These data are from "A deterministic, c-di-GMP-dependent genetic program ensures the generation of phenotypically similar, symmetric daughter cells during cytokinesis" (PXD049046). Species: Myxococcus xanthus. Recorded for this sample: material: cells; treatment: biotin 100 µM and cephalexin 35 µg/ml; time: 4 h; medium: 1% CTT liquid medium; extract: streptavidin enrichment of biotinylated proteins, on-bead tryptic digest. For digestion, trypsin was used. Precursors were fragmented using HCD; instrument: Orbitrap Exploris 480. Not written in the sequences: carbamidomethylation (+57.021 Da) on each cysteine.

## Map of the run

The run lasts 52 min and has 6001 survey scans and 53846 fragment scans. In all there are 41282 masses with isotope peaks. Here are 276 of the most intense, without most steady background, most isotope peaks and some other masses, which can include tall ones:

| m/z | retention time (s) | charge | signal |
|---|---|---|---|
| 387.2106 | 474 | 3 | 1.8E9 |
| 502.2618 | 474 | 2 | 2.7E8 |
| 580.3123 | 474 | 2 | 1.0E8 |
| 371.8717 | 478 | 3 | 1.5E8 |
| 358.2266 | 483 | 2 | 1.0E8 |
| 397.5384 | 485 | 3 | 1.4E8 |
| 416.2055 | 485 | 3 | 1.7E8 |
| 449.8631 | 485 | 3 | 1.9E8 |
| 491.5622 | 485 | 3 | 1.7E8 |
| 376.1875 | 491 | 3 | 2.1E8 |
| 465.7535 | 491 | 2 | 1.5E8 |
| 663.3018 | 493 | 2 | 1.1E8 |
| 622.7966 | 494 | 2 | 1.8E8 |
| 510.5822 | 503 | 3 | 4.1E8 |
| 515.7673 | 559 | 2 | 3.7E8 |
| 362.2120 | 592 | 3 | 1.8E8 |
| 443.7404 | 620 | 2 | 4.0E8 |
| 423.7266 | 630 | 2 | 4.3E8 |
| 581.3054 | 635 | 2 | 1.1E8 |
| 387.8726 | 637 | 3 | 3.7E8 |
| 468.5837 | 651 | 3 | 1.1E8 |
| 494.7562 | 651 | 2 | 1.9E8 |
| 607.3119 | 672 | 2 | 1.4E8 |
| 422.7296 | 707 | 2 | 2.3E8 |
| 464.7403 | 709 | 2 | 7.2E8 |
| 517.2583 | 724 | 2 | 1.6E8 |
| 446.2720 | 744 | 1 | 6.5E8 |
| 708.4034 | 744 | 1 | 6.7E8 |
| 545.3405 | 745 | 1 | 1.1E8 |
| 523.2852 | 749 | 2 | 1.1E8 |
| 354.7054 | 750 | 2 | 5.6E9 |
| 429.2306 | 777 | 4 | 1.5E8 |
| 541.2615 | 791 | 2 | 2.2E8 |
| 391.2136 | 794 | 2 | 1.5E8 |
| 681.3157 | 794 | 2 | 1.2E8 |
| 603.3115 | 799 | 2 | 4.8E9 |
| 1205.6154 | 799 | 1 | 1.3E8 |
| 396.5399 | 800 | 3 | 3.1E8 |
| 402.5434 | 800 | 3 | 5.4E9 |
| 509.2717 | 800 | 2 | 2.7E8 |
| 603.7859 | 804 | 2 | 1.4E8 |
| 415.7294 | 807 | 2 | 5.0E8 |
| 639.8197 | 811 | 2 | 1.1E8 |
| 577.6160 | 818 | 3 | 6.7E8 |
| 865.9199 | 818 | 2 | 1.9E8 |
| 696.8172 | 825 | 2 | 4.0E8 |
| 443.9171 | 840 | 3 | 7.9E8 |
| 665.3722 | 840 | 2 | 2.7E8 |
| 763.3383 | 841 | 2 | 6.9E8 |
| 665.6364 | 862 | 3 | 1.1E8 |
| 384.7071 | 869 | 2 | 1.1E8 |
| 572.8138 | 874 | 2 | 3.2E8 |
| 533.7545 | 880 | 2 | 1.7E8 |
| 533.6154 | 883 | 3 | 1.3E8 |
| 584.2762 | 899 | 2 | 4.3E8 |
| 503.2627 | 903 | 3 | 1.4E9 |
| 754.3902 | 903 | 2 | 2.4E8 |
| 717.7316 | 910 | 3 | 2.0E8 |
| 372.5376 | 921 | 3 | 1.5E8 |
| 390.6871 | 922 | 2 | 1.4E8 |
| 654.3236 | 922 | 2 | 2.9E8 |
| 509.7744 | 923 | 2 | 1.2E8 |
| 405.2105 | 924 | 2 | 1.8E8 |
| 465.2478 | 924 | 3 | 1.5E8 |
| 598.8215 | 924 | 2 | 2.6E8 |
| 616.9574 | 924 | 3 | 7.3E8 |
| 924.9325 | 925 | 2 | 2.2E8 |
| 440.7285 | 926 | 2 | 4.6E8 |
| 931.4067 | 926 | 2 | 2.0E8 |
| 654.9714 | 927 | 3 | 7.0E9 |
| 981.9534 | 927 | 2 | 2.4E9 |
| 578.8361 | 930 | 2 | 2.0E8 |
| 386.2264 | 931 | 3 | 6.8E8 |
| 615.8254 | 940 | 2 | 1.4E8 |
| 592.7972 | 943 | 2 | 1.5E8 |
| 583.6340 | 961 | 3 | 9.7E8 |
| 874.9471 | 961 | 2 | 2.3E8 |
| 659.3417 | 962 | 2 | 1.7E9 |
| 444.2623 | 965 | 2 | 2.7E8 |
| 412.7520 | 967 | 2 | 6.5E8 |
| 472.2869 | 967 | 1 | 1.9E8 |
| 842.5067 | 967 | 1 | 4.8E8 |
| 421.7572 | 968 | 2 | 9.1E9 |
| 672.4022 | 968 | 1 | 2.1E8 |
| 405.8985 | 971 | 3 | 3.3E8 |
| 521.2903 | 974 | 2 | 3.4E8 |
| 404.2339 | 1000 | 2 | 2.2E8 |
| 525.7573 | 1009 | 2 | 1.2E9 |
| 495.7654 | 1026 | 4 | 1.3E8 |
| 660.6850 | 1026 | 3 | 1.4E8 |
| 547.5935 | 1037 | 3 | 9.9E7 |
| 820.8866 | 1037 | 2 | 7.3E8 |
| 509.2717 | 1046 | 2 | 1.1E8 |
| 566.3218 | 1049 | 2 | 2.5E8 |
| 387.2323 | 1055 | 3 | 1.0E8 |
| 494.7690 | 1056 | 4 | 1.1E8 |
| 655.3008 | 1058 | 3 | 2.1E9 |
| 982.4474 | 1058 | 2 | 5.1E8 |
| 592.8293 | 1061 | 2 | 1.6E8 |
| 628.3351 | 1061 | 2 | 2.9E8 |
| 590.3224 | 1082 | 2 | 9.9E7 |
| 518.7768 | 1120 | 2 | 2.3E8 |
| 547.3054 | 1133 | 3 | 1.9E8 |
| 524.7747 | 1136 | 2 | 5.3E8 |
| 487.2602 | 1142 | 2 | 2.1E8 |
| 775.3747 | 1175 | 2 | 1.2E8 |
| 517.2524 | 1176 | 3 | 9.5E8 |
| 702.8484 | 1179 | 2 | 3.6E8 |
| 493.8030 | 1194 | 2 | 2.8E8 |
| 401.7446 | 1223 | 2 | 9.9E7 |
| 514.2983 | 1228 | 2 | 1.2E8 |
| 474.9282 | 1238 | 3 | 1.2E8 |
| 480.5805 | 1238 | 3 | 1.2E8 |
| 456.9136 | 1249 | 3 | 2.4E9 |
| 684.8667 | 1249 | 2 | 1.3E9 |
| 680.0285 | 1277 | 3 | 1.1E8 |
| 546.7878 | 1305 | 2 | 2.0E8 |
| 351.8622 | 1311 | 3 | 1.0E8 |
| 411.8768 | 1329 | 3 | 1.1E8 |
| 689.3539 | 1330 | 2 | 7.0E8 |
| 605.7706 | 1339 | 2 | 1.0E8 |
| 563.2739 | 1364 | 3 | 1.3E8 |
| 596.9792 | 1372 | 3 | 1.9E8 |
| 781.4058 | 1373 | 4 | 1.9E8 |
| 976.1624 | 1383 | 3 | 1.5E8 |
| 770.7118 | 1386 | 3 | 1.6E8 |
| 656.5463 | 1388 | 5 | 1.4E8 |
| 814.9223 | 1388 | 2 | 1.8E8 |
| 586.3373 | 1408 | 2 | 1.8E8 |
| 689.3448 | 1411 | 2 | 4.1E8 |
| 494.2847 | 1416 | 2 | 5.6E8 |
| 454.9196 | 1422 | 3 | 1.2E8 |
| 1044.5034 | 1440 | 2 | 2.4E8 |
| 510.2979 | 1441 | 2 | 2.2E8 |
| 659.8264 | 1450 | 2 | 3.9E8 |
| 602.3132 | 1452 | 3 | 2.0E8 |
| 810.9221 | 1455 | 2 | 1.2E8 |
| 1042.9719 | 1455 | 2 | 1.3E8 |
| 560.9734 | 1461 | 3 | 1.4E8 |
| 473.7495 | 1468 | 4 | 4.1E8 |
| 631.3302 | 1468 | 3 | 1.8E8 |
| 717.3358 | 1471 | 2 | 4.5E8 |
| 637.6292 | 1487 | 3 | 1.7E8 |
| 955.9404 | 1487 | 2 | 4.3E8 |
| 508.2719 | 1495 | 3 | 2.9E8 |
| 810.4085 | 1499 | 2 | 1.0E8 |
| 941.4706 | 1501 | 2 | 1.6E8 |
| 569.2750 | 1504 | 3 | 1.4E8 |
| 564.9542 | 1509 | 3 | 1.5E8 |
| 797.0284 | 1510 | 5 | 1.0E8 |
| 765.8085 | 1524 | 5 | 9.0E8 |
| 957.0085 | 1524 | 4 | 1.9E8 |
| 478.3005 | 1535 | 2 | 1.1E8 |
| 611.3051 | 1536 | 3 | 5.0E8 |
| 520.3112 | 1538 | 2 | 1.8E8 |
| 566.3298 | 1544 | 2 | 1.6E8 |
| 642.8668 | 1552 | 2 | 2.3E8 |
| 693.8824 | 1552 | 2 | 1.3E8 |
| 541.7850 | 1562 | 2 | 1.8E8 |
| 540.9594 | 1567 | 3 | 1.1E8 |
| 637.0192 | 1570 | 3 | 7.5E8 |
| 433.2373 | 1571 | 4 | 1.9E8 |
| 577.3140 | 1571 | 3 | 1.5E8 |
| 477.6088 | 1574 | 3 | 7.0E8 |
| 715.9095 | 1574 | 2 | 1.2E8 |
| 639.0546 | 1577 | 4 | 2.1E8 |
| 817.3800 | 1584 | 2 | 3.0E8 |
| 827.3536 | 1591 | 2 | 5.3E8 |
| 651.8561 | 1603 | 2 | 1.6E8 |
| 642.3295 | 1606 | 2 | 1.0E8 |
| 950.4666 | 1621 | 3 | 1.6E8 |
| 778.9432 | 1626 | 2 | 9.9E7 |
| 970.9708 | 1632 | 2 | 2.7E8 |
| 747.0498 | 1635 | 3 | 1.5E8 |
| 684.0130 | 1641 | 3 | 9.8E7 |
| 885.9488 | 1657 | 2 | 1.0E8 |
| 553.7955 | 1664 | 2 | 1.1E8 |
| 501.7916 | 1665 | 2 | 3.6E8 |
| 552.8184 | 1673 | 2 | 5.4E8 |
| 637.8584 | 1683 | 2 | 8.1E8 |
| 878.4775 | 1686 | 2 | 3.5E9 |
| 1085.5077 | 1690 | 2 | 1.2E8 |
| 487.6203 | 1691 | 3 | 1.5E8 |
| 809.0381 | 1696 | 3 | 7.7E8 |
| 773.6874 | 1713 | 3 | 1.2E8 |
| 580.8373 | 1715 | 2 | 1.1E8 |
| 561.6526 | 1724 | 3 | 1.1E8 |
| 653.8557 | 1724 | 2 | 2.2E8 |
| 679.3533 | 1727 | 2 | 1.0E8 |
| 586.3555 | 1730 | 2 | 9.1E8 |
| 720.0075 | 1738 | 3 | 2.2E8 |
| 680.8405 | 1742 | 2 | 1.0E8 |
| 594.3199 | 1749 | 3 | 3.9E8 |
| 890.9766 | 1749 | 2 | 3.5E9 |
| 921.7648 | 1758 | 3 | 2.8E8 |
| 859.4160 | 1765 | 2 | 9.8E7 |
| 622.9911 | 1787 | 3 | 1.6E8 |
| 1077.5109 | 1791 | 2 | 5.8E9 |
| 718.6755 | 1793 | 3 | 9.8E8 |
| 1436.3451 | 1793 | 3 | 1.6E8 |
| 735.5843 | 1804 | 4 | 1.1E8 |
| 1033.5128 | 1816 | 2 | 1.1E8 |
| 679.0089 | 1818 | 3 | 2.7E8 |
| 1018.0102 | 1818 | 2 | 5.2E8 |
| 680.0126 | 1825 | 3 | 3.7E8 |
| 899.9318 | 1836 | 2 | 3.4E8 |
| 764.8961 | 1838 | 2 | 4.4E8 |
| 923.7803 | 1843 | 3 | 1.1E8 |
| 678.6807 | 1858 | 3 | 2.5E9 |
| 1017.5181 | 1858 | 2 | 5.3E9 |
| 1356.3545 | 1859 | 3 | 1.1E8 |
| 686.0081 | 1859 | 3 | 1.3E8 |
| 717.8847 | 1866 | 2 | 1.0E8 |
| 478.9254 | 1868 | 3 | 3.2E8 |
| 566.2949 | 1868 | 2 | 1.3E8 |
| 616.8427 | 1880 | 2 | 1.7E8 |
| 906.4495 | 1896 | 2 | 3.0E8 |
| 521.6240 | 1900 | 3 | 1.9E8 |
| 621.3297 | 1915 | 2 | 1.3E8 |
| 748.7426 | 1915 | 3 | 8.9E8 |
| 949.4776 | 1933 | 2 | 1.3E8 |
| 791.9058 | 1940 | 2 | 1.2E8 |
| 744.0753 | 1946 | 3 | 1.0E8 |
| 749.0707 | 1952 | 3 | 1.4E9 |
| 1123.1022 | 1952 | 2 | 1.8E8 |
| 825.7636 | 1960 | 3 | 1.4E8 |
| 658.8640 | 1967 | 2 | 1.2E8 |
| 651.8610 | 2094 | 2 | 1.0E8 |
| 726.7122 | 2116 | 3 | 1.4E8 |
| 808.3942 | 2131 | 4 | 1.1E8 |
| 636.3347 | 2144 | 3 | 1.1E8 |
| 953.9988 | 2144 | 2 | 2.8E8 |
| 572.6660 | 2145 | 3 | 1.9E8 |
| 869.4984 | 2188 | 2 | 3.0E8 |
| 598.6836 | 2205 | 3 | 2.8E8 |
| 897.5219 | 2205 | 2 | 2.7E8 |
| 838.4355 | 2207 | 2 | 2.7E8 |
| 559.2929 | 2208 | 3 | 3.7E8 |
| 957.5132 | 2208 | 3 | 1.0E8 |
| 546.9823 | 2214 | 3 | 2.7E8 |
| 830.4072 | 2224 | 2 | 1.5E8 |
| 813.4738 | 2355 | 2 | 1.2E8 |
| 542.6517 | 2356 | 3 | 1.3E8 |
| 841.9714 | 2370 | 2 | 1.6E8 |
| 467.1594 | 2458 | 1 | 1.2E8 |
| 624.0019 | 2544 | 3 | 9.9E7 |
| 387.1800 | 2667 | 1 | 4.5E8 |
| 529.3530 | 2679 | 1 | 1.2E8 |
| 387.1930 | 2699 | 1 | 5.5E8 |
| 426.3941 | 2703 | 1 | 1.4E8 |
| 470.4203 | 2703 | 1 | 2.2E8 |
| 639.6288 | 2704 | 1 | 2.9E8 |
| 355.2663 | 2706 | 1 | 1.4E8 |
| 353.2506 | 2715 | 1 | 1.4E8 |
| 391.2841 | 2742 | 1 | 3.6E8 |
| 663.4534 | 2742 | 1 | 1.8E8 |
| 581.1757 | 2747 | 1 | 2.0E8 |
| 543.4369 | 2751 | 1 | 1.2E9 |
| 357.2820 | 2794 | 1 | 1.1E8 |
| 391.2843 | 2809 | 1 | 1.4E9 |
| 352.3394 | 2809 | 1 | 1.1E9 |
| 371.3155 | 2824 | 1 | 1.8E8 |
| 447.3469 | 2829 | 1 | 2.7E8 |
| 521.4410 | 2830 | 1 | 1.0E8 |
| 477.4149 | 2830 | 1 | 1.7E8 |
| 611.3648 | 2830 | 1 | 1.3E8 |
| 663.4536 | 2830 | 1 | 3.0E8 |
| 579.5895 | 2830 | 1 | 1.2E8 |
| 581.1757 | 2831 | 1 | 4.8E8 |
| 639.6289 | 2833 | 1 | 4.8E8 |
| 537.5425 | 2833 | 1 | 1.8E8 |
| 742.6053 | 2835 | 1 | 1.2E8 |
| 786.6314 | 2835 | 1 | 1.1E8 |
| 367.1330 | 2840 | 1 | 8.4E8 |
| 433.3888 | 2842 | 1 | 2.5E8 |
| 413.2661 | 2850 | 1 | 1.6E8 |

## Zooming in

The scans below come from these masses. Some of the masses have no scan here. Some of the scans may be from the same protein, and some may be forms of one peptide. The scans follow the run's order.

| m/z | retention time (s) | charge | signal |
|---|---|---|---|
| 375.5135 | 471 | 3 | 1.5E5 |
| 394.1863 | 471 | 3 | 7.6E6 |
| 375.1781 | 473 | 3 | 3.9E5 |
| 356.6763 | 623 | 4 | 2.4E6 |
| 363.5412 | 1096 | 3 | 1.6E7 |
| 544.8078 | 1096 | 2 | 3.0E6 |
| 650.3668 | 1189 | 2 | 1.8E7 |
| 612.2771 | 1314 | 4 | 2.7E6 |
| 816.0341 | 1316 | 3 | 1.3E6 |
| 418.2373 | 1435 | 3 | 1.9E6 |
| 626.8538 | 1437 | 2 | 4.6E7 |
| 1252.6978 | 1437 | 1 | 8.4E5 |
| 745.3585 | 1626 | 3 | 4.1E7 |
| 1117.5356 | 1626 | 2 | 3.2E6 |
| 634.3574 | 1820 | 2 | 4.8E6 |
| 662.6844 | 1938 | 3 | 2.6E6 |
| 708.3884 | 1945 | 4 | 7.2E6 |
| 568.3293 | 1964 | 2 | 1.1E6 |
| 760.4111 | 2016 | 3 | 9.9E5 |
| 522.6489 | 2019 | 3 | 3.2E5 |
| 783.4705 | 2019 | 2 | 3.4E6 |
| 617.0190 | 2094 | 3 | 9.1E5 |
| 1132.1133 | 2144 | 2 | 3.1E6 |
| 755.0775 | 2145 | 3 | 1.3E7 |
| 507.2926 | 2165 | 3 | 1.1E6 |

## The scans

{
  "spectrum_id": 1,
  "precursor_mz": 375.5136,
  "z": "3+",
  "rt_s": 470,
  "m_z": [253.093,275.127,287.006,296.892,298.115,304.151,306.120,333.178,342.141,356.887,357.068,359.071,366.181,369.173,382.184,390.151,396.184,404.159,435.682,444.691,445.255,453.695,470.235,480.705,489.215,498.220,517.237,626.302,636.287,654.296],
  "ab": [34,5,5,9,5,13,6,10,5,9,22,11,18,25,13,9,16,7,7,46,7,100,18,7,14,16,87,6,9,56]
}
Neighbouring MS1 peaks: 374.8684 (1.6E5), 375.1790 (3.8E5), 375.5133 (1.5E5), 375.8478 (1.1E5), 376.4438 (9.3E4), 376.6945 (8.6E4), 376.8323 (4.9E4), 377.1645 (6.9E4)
Top hit: RGTSDHHDAK picked at isotope +1
ID confidence: 99%
Also possible: none
Matched peaks:
ion	m/z
b8 2+	453.695
b5	517.237
b6	654.296
b8-H2O 2+	444.691
internal DH	253.093
p-H2O 3+	369.173
y4	470.235
b7 2+	396.184
b9 2+	489.215
y5 2+	304.151
y3	333.178
internal DHH	390.151
b6-H2O	636.287
b9-NH3 2+	480.705
a6	626.302
internal HH	275.127

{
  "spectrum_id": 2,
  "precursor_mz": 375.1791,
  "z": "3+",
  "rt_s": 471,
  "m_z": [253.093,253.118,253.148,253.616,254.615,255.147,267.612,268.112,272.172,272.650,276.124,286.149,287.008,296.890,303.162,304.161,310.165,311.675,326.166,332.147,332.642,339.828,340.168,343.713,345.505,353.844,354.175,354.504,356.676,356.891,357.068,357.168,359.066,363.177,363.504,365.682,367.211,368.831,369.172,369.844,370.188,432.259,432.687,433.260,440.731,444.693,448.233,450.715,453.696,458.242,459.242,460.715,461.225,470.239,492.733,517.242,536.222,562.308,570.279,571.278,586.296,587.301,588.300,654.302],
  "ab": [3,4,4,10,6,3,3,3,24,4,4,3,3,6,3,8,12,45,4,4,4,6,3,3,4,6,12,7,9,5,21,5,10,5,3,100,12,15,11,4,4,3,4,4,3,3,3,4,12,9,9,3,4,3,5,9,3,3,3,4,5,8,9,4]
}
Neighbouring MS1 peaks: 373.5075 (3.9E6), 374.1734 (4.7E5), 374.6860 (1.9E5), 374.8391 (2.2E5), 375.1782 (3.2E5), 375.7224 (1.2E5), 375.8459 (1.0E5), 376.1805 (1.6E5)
Top hit: unassigned

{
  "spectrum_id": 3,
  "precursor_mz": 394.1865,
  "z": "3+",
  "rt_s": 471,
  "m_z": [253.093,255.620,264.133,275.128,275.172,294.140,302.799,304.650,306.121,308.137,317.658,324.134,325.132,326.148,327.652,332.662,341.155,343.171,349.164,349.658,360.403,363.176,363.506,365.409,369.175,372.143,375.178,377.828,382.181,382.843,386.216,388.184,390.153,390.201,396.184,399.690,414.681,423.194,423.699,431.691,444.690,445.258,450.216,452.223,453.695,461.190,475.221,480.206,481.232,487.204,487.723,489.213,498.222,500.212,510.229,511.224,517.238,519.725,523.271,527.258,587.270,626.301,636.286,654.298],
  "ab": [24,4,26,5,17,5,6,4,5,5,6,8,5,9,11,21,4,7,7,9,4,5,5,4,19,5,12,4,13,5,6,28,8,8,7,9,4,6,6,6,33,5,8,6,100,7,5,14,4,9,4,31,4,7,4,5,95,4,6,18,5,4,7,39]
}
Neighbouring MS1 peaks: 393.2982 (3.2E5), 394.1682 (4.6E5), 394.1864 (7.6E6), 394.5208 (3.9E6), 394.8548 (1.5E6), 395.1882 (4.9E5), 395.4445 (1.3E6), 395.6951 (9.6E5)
Top hit: RGTSDHHDAKG
ID confidence: 99%
Also possible: none
Matched peaks:
ion	m/z
b8 2+	453.695
b5	517.238
b6	654.298
b8-H2O 2+	444.690
b9 2+	489.213
p-H2O 3+	388.184
y5 2+	264.133
internal DH	253.093
y6 2+	332.662
y5	527.258
y3	275.172
b9-H2O 2+	480.206
b6 2+	327.652
y4	390.201
internal DHH	390.153
b7 2+	396.184
b6-H2O	636.286
internal HHDA	461.190
b5-NH3	500.212
internal HDAK	452.223
internal HH	275.128
y5-NH3 2+	255.620
a6	626.301
y5-NH3	510.229

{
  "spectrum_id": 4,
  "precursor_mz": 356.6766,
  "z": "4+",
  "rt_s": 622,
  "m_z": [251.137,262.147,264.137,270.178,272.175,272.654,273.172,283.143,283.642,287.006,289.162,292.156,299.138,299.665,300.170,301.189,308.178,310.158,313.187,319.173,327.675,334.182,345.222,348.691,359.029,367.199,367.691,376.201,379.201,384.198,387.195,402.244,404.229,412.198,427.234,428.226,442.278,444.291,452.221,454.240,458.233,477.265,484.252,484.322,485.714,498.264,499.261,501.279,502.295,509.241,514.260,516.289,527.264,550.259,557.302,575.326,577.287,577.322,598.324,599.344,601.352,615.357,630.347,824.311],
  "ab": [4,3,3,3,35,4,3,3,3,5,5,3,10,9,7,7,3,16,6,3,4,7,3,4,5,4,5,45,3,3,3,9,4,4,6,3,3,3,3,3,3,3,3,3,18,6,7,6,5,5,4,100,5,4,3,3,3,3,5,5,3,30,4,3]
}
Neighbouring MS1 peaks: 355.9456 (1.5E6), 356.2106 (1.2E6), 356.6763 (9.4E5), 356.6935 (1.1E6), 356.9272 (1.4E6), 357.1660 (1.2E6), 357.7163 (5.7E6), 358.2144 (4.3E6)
Top hit: IQANMDPAHRDR
ID confidence: 90%
Also possible: none
Matched peaks:
ion	m/z
y6 2+	376.201
b3	313.187
b4	427.234
y6-NH3 2+	367.691
y5 2+	327.675
y6-H2O 2+	367.199
y6 3+	251.137
y4-NH3 2+	283.642
y4 2+	292.156

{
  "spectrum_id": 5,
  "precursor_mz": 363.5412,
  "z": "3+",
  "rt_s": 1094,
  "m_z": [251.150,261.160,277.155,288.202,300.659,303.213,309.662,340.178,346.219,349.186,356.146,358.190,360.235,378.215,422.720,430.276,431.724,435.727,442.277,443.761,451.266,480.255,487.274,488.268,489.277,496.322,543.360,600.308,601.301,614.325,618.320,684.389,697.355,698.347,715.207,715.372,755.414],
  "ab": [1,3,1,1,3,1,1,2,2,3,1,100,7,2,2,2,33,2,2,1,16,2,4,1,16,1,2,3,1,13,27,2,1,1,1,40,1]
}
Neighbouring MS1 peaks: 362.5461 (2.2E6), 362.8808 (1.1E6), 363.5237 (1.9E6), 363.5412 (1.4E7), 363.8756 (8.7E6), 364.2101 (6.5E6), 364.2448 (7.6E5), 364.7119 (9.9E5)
Top hit: LLFPEEGKR
ID confidence: 99%
Also possible: none
Matched peaks:
ion	m/z
y6 2+	358.190
y6	715.372
y7 2+	431.724
y5	618.320
y4	489.277
y3	360.235
internal LF	261.160
y6-H2O 2+	349.186
y5-H2O 2+	300.659
y5-H2O	600.308
y7-H2O 2+	422.720
internal PEE	356.146
y5 2+	309.662
y8 2+	488.268
y2	303.213
y6-H2O	697.355
y6-NH3	698.347

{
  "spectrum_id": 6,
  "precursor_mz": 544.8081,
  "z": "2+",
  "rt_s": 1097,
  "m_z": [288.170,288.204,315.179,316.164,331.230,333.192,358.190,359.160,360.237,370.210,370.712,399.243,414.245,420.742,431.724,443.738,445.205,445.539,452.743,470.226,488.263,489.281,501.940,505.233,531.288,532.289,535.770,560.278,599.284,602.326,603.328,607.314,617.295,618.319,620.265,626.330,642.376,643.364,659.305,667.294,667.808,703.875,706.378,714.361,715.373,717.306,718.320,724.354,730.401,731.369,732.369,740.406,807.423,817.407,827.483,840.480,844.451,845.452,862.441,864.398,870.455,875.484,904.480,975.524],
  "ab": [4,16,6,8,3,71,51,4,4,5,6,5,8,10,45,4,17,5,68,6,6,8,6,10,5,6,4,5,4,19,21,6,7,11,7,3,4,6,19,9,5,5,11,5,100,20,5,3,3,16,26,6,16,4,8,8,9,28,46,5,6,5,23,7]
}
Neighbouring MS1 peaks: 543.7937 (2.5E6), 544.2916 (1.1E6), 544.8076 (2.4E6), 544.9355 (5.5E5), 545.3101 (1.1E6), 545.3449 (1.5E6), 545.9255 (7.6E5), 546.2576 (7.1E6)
Same neutral mass as scan 5, at another charge and at about the same time. The peaks in common include scan 5's y3, y4, y5, y6, y6 2+, y7 2+ and y8 2+.
Top hit: LLFPEEGKR
ID confidence: 99%
Also possible: none
Matched peaks:
ion	m/z
y6	715.373
y6 2+	358.190
y7	862.441
y7 2+	431.724
y5	618.319
y4	489.281
y8	975.524
y8 2+	488.263
y3	360.237
Another precursor seems to contribute: ELLEAQDIR (2+, m/z 543.79): y2 288.204, y4 531.288, y5 602.326, y6 731.369, y7 844.451

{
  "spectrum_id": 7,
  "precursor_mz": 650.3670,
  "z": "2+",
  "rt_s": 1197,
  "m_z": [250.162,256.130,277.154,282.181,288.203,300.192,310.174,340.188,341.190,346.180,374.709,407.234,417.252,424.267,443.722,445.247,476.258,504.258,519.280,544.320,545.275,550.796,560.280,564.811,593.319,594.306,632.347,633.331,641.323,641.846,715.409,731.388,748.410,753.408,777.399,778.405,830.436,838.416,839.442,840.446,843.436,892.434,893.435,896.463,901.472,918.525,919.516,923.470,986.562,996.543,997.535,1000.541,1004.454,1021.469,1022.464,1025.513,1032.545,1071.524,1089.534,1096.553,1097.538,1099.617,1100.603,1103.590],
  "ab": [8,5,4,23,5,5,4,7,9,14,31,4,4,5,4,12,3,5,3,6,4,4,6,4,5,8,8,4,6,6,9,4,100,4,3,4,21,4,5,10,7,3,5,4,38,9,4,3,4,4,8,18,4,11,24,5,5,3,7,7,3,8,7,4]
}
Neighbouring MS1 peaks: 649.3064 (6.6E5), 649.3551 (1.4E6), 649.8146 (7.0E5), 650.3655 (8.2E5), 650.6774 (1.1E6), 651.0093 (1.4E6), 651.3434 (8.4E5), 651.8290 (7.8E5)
Top hit: VTVVAN[Deamidated]GIQEIR
ID confidence: 99%
Also possible: none
Matched peaks:
ion	m/z
y8	901.472
b3-H2O	282.181
y7	830.436
y9	1000.541
y6	715.409
y10	1099.617
y2	288.203
b3	300.192

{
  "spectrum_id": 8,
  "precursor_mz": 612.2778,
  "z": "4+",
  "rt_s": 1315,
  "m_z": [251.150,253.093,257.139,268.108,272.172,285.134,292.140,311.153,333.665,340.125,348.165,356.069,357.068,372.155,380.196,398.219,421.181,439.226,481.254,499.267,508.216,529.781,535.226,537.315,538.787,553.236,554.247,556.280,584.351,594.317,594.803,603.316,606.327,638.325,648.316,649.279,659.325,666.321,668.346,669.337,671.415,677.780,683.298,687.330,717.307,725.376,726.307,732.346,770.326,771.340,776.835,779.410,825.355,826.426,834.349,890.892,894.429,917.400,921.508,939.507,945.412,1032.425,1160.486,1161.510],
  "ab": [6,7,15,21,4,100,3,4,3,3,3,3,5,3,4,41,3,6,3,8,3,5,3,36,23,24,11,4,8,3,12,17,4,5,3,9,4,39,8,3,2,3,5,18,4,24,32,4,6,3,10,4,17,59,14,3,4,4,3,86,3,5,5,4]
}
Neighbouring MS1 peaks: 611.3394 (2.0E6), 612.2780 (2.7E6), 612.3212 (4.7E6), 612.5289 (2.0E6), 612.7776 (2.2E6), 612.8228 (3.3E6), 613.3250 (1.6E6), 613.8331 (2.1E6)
Top hit: DHSVNLLDTPGHQDFSEDTYR
ID confidence: 99%
Also possible: none
Matched peaks:
ion	m/z
b6	666.321
y12 2+	726.307
b5	553.236
y14 2+	834.349
y13 2+	776.835
y10 2+	649.279
b2	253.093
y6	770.326
y3	439.226
y8	1032.425
y9	1160.486
y5	683.298
a6	638.325
y7	917.400
b8	894.429
b7	779.410
y12-H2O 2+	717.307
b5-H2O	535.226
b6-H2O	648.316
y11 2+	677.780
b6 2+	333.665
y15 2+	890.892
b3	340.125
b4-H2O	421.181
internal PGH	292.140
Another precursor seems to contribute: FHLTGMPPAPR (2+, m/z 612.32): y2 272.172, b2 285.134, b3 398.219, b4 499.267, y5 537.315, b6 687.330, y7 725.376, y8 826.426, y9 939.507

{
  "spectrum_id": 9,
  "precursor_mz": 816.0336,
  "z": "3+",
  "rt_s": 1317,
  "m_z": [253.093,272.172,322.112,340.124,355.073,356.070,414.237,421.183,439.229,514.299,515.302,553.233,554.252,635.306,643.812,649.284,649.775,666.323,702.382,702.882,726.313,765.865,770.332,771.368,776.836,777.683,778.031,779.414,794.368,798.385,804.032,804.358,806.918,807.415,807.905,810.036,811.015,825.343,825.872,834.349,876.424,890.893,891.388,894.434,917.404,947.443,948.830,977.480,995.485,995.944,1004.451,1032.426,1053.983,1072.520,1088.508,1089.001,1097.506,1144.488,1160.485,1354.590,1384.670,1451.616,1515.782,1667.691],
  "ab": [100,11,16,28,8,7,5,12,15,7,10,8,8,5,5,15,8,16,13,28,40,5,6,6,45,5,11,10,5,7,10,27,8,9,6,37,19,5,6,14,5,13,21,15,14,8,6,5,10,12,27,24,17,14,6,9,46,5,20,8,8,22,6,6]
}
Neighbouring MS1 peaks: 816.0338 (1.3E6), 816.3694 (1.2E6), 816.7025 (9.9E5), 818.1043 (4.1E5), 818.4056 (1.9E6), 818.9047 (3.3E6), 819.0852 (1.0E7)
The same neutral mass as scan 8, at another charge and at about the same time. The peaks in common include that scan's y7, y8, y9, y10 2+, y12 2+, y13 2+, y14 2+ and y15 2+.
Top hit: DHSVNLLDTPGHQDFSEDTYR
ID confidence: 99%
Also possible: none
Matched peaks:
ion	m/z
b2	253.093
y19 2+	1097.506
y13 2+	776.836
y12 2+	726.313
p-H2O 3+	810.036
b3	340.124
b18 2+	1004.451
y8	1032.426
y12	1451.616
y15 2+ iso1	891.388
y9	1160.485
y18 2+	1053.983
b6	666.323
b3-H2O	322.112
y3	439.229
y10 2+	649.284
b8	894.434
y7	917.404
y14 2+	834.349
y15 2+	890.893
b4-H2O	421.183
b7	779.414
b9	995.485
y19-NH3 2+	1089.001
y16 2+	947.443
y4	554.252
b5	553.233
y14	1667.691
y19-H2O 2+	1088.508
y6	770.332
b9-H2O	977.480
b8-H2O	876.424
internal SVNL	414.237
y14-H2O 2+	825.343
b12 2+	643.812
b12-NH3 2+	635.306

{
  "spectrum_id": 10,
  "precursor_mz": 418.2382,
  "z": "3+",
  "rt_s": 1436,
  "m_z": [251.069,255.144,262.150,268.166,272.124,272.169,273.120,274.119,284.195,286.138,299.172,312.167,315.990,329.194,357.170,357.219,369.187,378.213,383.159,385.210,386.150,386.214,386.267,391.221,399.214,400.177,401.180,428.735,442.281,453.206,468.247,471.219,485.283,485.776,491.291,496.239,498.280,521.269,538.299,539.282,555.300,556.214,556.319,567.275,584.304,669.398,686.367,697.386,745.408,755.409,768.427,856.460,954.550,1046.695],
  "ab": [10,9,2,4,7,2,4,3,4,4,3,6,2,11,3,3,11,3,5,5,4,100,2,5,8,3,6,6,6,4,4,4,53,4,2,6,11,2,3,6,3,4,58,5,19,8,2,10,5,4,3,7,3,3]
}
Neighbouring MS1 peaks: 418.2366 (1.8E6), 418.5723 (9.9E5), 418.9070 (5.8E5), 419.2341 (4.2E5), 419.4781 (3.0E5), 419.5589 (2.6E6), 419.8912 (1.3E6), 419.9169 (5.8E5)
Top hit: AQVGDLLAVGGPR
ID confidence: 99%
Also possible: none
Matched peaks:
ion	m/z
y4	386.214
y6	556.319
y5	485.283
b6	584.304
y4-NH3	369.187
y3	329.194
b7	697.386
y2-NH3	255.144
y7	669.398
internal VGD	272.124
y3-NH3	312.167
internal VGDL	385.210
b6-NH3	567.275
b5	471.219
internal LAV	284.195
internal GDL	286.138
b5-H2O	453.206
b8	768.427
b3	299.172
y2	272.169

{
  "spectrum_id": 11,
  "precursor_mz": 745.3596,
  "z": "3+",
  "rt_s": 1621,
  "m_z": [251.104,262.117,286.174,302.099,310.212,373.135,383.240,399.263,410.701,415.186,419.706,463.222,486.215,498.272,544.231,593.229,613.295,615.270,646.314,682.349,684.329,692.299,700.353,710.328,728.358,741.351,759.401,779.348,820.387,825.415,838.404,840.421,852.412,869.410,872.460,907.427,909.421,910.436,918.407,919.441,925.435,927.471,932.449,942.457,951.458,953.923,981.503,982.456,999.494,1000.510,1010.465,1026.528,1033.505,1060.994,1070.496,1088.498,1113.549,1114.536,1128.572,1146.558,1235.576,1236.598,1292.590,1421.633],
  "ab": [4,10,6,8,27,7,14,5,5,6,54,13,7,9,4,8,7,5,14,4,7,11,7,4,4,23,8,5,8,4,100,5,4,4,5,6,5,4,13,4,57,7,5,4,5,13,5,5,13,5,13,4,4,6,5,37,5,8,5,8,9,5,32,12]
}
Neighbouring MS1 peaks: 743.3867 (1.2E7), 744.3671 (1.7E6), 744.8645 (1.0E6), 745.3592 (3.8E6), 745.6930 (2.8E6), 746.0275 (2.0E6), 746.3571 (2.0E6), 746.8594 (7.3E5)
Top hit: ITLAGEDLEGFYSPGADDHVK
ID confidence: 99%
Also possible: none
Matched peaks:
ion	m/z
y8	838.404
y9	925.435
y8 2+	419.706
y10	1088.498
y12	1292.590
b3-H2O	310.212
y7	741.351
y3	383.240
y9 2+	463.222
b10	999.494
y18 2+	953.923
y17 2+	918.407
y19 2+	1010.465
y13	1421.633
y11	1235.576
y4	498.272
internal GED	302.099
b11	1146.558
y8-H2O	820.387
internal PGADDH	593.229
b7	700.353
y6	684.329
y5	613.295
internal AGED	373.135
y20 2+	1060.994
y9-H2O	907.427
internal TLA	286.174
y10-H2O	1070.496
b4	399.263
y8-H2O 2+	410.701
internal YS	251.104

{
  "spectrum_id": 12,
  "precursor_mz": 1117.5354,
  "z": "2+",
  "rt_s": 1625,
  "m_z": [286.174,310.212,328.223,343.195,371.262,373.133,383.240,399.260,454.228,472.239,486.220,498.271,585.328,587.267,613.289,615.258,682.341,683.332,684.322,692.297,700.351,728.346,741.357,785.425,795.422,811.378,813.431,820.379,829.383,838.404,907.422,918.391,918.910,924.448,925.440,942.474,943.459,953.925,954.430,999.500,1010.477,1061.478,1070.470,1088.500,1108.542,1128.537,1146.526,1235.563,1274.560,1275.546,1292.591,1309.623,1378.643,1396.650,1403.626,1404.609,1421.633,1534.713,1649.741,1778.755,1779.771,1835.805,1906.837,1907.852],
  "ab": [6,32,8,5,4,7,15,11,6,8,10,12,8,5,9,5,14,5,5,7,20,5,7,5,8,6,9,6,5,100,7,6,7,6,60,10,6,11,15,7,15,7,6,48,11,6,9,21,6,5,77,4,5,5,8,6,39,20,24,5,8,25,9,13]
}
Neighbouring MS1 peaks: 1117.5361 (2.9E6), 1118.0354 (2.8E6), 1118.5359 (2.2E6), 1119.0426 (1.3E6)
Same neutral mass as scan 11, in a different charge state and at about the same time. Recurring here: scan 11's y9, y10, y11, y12, y13, y17 2+, y18 2+ and y19 2+.
Top hit: ITLAGEDLEGFYSPGADDHVK
ID confidence: 99%
Also possible: none
Matched peaks:
ion	m/z
y8	838.404
y12	1292.591
y9	925.440
y10	1088.500
y13	1421.633
b3-H2O	310.212
y17	1835.805
y15	1649.741
y11	1235.563
b7	700.351
y14	1534.713
y19 2+	1010.477
y3	383.240
y18 2+ iso1	954.430
b7-H2O	682.341
y18 iso1	1907.852
y4	498.271
y18 2+	953.925
b4	399.260
p-H2O 2+	1108.542
b9	942.474
y18	1906.837
y5	613.289
b8	813.431
b8-H2O	795.422
y13-H2O	1403.626
b3	328.223
y16 iso1	1779.771
b6	585.328
b10	999.500
y7	741.357
internal AGED	373.133
y9-H2O	907.422
y8-H2O	820.379
internal TLA	286.174
y10-H2O	1070.470
y13-NH3	1404.609
y17 2+	918.391
y12-H2O	1274.560
b11-H2O	1128.537
b13-H2O	1378.643
internal TLAG	343.195
y16	1778.755
y6	684.322
y12-NH3	1275.546
b13	1396.650
a4	371.262
b12	1309.623

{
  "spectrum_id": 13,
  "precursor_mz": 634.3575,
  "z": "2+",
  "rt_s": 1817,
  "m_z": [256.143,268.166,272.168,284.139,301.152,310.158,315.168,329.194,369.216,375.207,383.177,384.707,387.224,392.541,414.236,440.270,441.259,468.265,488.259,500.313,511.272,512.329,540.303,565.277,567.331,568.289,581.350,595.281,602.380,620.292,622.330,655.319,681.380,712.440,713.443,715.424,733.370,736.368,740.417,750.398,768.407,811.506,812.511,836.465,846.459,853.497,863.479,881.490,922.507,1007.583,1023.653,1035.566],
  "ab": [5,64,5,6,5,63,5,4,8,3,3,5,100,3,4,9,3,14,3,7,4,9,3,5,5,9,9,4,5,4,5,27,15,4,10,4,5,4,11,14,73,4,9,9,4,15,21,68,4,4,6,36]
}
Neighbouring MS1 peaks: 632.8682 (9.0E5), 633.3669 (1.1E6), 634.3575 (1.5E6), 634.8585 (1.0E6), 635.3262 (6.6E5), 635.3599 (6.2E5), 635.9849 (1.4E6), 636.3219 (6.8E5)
Top hit: ISGGVK[Biotin]IPGIT
ID confidence: 90%
Also possible: none
Matched peaks:
ion	m/z
y4	387.224
b6	768.407
b7	881.490
internal IPG	268.166
b9	1035.566
b7-H2O	863.479
a7	853.497
internal K[Biotin]I	468.265
b6-H2O	750.398
a6	740.417
internal GGVK[Biotin]	568.289
internal K[Biotin]I-CO	440.270
y6-H2O	836.465
y4-H2O	369.216
y5	500.313
internal VK[Biotin]I	567.331
b4	315.168
internal SGGV	301.152
b6 2+	384.707
internal GVK[Biotin]	511.272
b5	414.236

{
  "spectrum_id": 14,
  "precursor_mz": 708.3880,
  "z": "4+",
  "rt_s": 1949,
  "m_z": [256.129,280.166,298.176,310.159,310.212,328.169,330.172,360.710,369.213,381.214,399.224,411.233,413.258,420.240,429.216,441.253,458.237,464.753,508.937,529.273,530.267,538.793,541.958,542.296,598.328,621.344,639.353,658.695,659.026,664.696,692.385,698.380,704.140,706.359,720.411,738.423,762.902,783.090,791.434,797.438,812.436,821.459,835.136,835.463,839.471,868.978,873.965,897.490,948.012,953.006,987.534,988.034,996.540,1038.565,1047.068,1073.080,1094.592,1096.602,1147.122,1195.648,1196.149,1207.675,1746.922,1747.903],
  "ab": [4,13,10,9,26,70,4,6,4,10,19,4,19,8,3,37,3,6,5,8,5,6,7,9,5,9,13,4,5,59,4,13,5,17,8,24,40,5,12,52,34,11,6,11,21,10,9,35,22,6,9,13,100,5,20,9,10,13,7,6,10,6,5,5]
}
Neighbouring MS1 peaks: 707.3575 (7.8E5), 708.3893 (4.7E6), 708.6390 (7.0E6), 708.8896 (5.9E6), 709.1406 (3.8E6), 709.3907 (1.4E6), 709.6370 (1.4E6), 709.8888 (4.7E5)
Top hit: MPVIPTVTPTGLVLK[Biotin]EGERKPDAR
ID confidence: 80%
Also possible: PMVIPTVTPTGLVLK[Biotin]EGERKPDAR, probability 5%
Matched peaks (best match):
ion	m/z
y16 2+	996.540
b3	328.169
y16 3+	664.696
y20 3+	797.438
y11 2+	762.902
b4	441.253
y14 2+	897.490
y12 2+	812.436
internal PVI	310.212
b7	738.423
y15 2+	948.012
b8	839.471
y17 2+	1047.068
internal PTVT	399.224
a4	413.258
y10 2+	706.359
internal PTV-H2O	280.166
b6	639.353
y18 2+	1096.602
y17 3+	698.380
y16-NH3 2+	988.034
y21 3+ iso1	835.463
b8-H2O	821.459
b11	1094.592
y20 2+ iso1	1196.149
y13 2+	868.978
internal PTV	298.176
y16-H2O 2+	987.534
b3-H2O	310.159
y12 3+ iso1	542.296
b6-H2O	621.344
y9 2+	529.273
b7-H2O	720.411
y12 3+	541.958
y19 2+	1147.122
y20 2+	1195.648
y21 3+	835.136
y8 2+	464.753
b12	1207.675
y11 3+	508.937
internal PTG	256.129
internal PTGL	369.213
y4	458.237

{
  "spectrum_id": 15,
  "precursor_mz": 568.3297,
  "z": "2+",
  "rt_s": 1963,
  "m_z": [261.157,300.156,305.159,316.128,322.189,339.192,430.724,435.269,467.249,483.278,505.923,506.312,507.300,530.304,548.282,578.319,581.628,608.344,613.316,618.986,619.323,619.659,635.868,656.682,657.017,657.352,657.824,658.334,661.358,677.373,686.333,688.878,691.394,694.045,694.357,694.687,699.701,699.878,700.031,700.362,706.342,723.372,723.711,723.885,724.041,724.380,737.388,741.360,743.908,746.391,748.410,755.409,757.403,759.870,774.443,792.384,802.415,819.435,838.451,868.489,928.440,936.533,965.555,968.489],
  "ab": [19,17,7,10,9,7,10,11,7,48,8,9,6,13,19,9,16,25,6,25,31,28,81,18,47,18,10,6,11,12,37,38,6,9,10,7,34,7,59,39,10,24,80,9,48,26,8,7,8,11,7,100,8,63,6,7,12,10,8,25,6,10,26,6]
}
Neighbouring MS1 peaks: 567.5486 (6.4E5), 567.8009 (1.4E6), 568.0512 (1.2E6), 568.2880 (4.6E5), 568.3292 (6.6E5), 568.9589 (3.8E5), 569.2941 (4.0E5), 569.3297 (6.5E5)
Top hit: GIPIFTFVNK
ID confidence: 99%
Also possible: none
Matched peaks:
ion	m/z
y6	755.409
y8 2+	483.278
y8	965.555
y5	608.344
y7	868.489
y2	261.157
y6-H2O	737.388
y4	507.300

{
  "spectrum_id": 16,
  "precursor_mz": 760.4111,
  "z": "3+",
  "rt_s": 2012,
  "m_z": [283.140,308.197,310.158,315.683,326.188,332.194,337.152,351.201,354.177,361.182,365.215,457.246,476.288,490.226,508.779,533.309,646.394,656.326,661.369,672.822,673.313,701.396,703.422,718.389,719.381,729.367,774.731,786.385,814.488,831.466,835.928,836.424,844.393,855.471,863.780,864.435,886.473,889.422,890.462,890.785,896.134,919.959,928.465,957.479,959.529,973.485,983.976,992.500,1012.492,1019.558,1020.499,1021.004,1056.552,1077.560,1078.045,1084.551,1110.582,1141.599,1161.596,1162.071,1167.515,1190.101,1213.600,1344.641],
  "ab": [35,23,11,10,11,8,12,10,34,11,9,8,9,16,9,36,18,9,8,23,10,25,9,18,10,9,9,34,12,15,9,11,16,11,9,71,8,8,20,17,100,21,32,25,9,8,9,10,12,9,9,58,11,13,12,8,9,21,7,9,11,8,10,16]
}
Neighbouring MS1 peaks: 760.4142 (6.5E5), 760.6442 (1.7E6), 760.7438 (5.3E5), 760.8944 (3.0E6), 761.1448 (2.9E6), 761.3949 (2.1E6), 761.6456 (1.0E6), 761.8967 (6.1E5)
Top hit: M[Oxidation]PVIPTVTPTGLVLK[Biotin]EGER
ID confidence: 35%
Also possible: none
Matched peaks:
ion	m/z
y6	957.479
y5	844.393
y4	490.226
y7	1056.552
b8	855.471
y3	361.182
b11	1110.582
y16-H2O 2+	959.529
b4	457.246

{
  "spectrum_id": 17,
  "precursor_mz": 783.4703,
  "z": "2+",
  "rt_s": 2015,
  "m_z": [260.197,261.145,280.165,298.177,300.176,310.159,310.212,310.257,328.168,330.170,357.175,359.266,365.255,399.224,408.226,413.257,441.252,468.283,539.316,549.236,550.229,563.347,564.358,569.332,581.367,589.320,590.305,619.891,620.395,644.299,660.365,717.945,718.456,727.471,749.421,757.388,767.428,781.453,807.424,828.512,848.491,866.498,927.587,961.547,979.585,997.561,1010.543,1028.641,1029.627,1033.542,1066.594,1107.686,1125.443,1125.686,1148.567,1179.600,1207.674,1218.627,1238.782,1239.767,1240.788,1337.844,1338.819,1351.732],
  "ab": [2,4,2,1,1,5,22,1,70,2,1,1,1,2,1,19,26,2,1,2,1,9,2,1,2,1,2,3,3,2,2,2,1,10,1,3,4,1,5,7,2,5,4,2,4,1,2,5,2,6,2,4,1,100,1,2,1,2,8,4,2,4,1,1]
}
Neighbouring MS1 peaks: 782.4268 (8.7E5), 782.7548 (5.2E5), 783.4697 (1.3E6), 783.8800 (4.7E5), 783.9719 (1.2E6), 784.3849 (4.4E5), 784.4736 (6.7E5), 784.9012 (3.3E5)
Top hit: MPVIPTVTPTGLVLK
ID confidence: 99%
Also possible: none
Matched peaks:
ion	m/z
y11	1125.686
b3	328.168
b4	441.252
internal PVI	310.212
a4	413.257
y7	727.471
y11 2+	563.347
y12	1238.782
y8	828.512
b3-H2O	310.159
y10	1028.641
y11-H2O	1107.686
y13	1337.844
y9	927.587
y12 2+ iso1	620.395
y12 2+	619.891
y2	260.197
internal PTGLV	468.283
internal PTV-H2O	280.165
internal PTVT	399.224
y14 2+	717.945
internal PTGLVL	581.367
a3	300.176
b12	1207.674
internal TPTG	357.175
internal PTV	298.177
y3	359.266

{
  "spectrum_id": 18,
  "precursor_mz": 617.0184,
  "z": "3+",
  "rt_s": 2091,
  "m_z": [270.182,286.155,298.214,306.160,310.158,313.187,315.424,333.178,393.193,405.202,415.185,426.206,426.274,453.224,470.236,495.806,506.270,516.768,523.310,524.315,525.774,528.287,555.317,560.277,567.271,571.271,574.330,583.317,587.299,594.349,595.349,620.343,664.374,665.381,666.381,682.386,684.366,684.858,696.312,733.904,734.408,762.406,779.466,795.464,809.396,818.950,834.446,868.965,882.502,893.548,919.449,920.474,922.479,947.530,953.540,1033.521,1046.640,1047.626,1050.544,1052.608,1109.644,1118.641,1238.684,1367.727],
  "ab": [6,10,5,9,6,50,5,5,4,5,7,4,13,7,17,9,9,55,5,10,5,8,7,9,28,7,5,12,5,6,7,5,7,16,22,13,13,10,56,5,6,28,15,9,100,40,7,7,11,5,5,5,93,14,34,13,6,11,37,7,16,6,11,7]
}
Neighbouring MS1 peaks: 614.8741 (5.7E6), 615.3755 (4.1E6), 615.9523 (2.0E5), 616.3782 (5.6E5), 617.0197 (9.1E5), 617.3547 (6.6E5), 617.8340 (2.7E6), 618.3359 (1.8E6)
Top hit: IVIGVEEGVASIVLHDAK
ID confidence: 99%
Also possible: none
Matched peaks:
ion	m/z
y16 2+	818.950
y9	953.540
y15 2+	762.406
y4	470.236
y11	1109.644
y13 2+	684.366
y6	682.386
y5	583.317
y8	882.502
y12	1238.684
y7	795.464
y11 2+	555.317
y10	1052.608
y6-H2O	664.374
y13	1367.727
internal GVEE	415.185
y14 2+ iso1	734.408
internal VIG	270.182
y14 2+	733.904
y3	333.178
Another precursor seems to contribute: ALQILENFMR (2+, m/z 617.83): y2 306.160, b3 313.187, b4 426.274, y3 453.224, y4 567.271, y5 696.312, y6 809.396, y7 922.479, y8 1050.544

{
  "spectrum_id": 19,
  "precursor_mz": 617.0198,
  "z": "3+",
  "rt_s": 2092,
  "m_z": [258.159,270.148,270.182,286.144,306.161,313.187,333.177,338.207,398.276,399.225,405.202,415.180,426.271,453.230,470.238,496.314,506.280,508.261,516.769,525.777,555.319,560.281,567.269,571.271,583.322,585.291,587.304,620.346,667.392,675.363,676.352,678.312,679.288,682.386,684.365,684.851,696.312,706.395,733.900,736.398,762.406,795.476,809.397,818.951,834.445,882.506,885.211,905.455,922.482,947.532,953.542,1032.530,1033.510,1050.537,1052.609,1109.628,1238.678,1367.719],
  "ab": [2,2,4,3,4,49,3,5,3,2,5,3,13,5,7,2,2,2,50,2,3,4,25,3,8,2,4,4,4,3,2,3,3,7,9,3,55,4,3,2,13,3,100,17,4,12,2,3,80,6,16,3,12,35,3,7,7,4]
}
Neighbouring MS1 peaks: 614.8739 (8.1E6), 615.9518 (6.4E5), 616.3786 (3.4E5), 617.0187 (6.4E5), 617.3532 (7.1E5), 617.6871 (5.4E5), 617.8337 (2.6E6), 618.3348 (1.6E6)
The same precursor as scan 18 and at about the same time. The peaks in common include that scan's y11, y11 2+, y12, y13, y13 2+, y14 2+, y15 2+ and y16 2+.
Top hit: IVIGVEEGVASIVLHDAK
ID confidence: 99%
Also possible: none
Matched peaks:
ion	m/z
y16 2+	818.951
y9	953.542
y15 2+	762.406
y8	882.506
y13 2+	684.365
y5	583.322
y4	470.238
y12	1238.678
y6	682.386
y11	1109.628
y13	1367.719
y3	333.177
y7	795.476
y11 2+	555.319
y14 2+	733.900
y10	1052.609
y13-H2O 2+	675.363
Another precursor seems to contribute: ALQILENFMR (2+, m/z 617.83): y2 306.161, b3 313.187, b4 426.271, y3 453.230, y4 567.269, y5 696.312, y6 809.397, y7 922.482, y8 1050.537

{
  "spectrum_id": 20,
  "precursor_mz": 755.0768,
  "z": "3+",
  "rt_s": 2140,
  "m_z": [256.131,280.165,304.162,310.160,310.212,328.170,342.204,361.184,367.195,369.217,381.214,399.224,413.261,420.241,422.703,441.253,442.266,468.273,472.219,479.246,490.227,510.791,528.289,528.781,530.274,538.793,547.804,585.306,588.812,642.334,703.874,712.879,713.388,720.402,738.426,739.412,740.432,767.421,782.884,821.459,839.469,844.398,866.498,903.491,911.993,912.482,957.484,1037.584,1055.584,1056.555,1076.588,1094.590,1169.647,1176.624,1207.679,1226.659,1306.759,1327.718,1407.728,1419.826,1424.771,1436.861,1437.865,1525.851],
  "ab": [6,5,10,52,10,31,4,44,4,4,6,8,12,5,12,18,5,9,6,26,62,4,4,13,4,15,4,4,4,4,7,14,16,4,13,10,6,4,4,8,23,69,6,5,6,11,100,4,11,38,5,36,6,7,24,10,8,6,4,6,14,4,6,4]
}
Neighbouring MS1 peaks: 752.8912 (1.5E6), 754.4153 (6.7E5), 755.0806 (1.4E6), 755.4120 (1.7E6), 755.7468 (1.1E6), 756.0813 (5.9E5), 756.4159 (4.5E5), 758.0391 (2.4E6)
Relative to scan 17, the neutral mass is about 697.28 Da heavier. Shared peaks include scan 17's b3, b4 and b12. Shifted by that mass, divided by the ion's charge: scan 17's y2 to 957.484 (y6 here), y3 to 1056.555 (y7 here), y7 to 1424.771 (y11 here), y11 2+ to 911.993 (y15 2+ here).
Top hit: MPVIPTVTPTGLVLK[Biotin]EGER
ID confidence: 90%
Also possible: none
Matched peaks:
ion	m/z
y6	957.484
y5	844.398
y4	490.227
b3-H2O	310.160
y3	361.184
y7	1056.555
b11	1094.590
b3	328.170
y6 2+	479.246
b12	1207.679
b8	839.469
b4	441.253
y11 2+ iso1	713.388
y11 2+	712.879
y11	1424.771
b7	738.426
y7 2+	528.781
a4	413.261
y5 2+	422.703
internal PVI	310.212
y2	304.162
y9	1226.659
internal PTVT	399.224
b13	1306.759
b8-H2O	821.459
y11-H2O 2+	703.874
y4-H2O	472.219
y15 2+	911.993
b14	1419.826
internal PTG	256.131
y10	1327.718
y8	1169.647
b11-H2O	1076.588
y15-NH3 2+	903.491
y11-NH3	1407.728
b7-H2O	720.402
internal PTGL	369.217
b10	1037.584

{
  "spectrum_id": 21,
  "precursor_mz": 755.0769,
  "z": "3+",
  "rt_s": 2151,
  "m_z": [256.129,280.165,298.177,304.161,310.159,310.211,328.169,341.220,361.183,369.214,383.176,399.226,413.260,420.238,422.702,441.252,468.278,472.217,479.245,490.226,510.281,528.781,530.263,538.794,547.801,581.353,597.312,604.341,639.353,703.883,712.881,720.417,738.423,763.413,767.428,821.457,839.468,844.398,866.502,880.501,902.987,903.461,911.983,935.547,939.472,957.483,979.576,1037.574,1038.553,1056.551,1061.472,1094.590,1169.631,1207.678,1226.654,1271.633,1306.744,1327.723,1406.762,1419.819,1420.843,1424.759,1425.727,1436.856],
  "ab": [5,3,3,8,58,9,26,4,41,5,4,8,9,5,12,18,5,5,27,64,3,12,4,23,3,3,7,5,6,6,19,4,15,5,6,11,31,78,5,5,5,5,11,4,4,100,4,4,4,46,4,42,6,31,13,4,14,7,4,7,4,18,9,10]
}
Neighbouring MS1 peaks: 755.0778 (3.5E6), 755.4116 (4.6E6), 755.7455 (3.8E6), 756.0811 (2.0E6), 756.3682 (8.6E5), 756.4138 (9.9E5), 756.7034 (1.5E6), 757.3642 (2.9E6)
The same precursor as scan 20 and at about the same time. The peaks in common include that scan's y6 2+, y7, y7 2+, y8, y9, y11, y11 2+ and y15 2+.
Top hit: MPVIPTVTPTGLVLK[Biotin]EGER
ID confidence: 90%
Also possible: none
Matched peaks:
ion	m/z
y6	957.483
y5	844.398
y4	490.226
b3-H2O	310.159
y7	1056.551
b11	1094.590
y3	361.183
b12	1207.678
b8	839.468
y6 2+	479.245
b3	328.169
y11 2+	712.881
y11	1424.759
b4	441.252
b7	738.423
b13	1306.744
y9	1226.654
y7 2+	528.781
y5 2+	422.702
b8-H2O	821.457
y15 2+	911.983
internal PVI	310.211
a4	413.260
y2	304.161
internal PTVT	399.226
b14	1419.819
y8	1169.631
y11-H2O 2+	703.883
b6	639.353
internal PTGLV	468.278
internal PTGL	369.214
internal PTG	256.129
y4-H2O	472.217
y15-H2O 2+	902.987
y12 2+	763.413
y6-H2O	939.472
b10	1037.574
b7-H2O	720.417
internal PTV-H2O	280.165
internal PTV	298.177

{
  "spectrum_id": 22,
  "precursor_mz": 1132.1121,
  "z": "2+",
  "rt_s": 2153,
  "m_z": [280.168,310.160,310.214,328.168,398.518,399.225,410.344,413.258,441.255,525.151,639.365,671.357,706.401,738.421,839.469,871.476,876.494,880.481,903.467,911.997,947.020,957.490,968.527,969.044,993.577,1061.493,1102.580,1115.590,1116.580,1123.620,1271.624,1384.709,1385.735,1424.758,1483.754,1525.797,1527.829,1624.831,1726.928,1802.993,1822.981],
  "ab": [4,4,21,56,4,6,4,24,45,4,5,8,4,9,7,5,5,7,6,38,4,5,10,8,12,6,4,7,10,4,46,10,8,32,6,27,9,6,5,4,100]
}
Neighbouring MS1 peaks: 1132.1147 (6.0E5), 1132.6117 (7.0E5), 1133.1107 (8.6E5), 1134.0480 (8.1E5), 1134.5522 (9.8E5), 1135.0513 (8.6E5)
The same neutral mass and time as scan 20, whose b3, b4, b7, b8, y6, y11 and y15 2+ are here too. So it is probably the same peptide, though this scan can't settle it alone.
Top hit: no peptide assigned

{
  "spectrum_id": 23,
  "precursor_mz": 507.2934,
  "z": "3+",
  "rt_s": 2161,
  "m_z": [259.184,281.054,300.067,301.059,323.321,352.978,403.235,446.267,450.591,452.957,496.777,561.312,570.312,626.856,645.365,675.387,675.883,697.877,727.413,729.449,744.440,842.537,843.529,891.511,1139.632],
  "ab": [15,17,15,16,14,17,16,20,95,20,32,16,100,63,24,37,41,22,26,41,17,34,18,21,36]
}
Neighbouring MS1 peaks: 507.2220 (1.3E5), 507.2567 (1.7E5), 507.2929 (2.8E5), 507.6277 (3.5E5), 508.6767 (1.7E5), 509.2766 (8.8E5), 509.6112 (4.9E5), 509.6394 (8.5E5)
Relative to scan 15, this peptide measures about 384.21 Da heavier. Shifted by that mass, divided by the ion's charge: that scan's y2 to 645.365 (y5 here), y4 to 891.511 (y7 here), y6 to 1139.632 (y9 here), y8 2+ to 675.387 (y11 2+ here).
Top hit: GIPIFTFVNKLDR
ID confidence: 99%
Also possible: none
Matched peaks:
ion	m/z
y9 2+	570.312
y11 3+	450.591
y10 2+	626.856
y11 2+ iso1	675.883
y11 2+	675.387
y9	1139.632
y8 2+	496.777
y6-NH3	727.413
y5	645.365
y7	891.511
y6	744.440
y3	403.235
y9-H2O 2+	561.312

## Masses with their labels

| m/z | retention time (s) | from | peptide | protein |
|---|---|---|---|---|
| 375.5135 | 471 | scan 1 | RGTSDHHDAK picked at isotope +1 | Iron-chelator utilization protein (Q1D697) |
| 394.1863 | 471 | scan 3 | RGTSDHHDAKG | Iron-chelator utilization protein (Q1D697) |
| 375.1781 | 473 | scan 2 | unassigned | - |
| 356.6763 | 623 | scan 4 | IQANMDPAHRDR | prfC |
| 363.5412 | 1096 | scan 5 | LLFPEEGKR | Iron-chelator utilization protein (Q1D697) |
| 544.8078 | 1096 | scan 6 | LLFPEEGKR | Iron-chelator utilization protein (Q1D697) |
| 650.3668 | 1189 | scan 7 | VTVVAN[Deamidated]GIQEIR | MXAN_1931 |
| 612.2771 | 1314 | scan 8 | DHSVNLLDTPGHQDFSEDTYR | prfC |
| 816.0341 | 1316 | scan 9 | DHSVNLLDTPGHQDFSEDTYR | prfC |
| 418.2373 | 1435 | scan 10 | AQVGDLLAVGGPR | Iron-chelator utilization protein (Q1D697) |
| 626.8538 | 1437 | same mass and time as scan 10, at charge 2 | AQVGDLLAVGGPR | Iron-chelator utilization protein (Q1D697) |
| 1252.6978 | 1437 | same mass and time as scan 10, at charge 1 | AQVGDLLAVGGPR | Iron-chelator utilization protein (Q1D697) |
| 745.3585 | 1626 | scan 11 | ITLAGEDLEGFYSPGADDHVK | Iron-chelator utilization protein (Q1D697) |
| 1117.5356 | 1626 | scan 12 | ITLAGEDLEGFYSPGADDHVK | Iron-chelator utilization protein (Q1D697) |
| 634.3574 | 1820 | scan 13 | ISGGVK[Biotin]IPGIT | MXAN_1931 |
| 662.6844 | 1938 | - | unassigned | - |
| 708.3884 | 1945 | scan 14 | MPVIPTVTPTGLVLK[Biotin]EGERKPDAR (uncertain) | Iron-chelator utilization protein (Q1D697), if the peptide is right |
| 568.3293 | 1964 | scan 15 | GIPIFTFVNK | prfC |
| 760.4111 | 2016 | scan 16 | M[Oxidation]PVIPTVTPTGLVLK[Biotin]EGER (only a guess) | Iron-chelator utilization protein (Q1D697), if the peptide is right |
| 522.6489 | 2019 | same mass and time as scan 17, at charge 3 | MPVIPTVTPTGLVLK | Iron-chelator utilization protein (Q1D697) |
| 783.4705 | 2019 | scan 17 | MPVIPTVTPTGLVLK | Iron-chelator utilization protein (Q1D697) |
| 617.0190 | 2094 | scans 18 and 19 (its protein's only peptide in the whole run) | IVIGVEEGVASIVLHDAK | Uncharacterized protein (A0AAE6FVW1) (rests on one peptide) |
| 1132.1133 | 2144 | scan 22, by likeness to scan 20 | MPVIPTVTPTGLVLK[Biotin]EGER | Iron-chelator utilization protein (Q1D697) |
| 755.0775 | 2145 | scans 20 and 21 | MPVIPTVTPTGLVLK[Biotin]EGER | Iron-chelator utilization protein (Q1D697) |
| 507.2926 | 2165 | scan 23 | GIPIFTFVNKLDR | prfC |

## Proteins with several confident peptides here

- Scans 1, 3, 5, 6, 10, 11, 12, 17, 20 and 21: 7 peptides of Iron-chelator utilization protein (MXAN_3639, Q1D697). These scans cover residues 36-84, 122-134 and 261-271 of its 271 residues. Scans 14 and 16 may belong here too.
- Scans 4, 8, 9, 15 and 23: 4 peptides of Peptide chain release factor 3 (prfC, Q1CZP6). These scans cover residues 80-100, 133-145 and 303-314 of its 541 residues.
- Scans 7 and 13: 2 peptides of Nucleoid-associated protein MXAN_1931 (MXAN_1931, Q1DAZ8). These scans cover residues 41-52 and 95-105 of its 105 residues.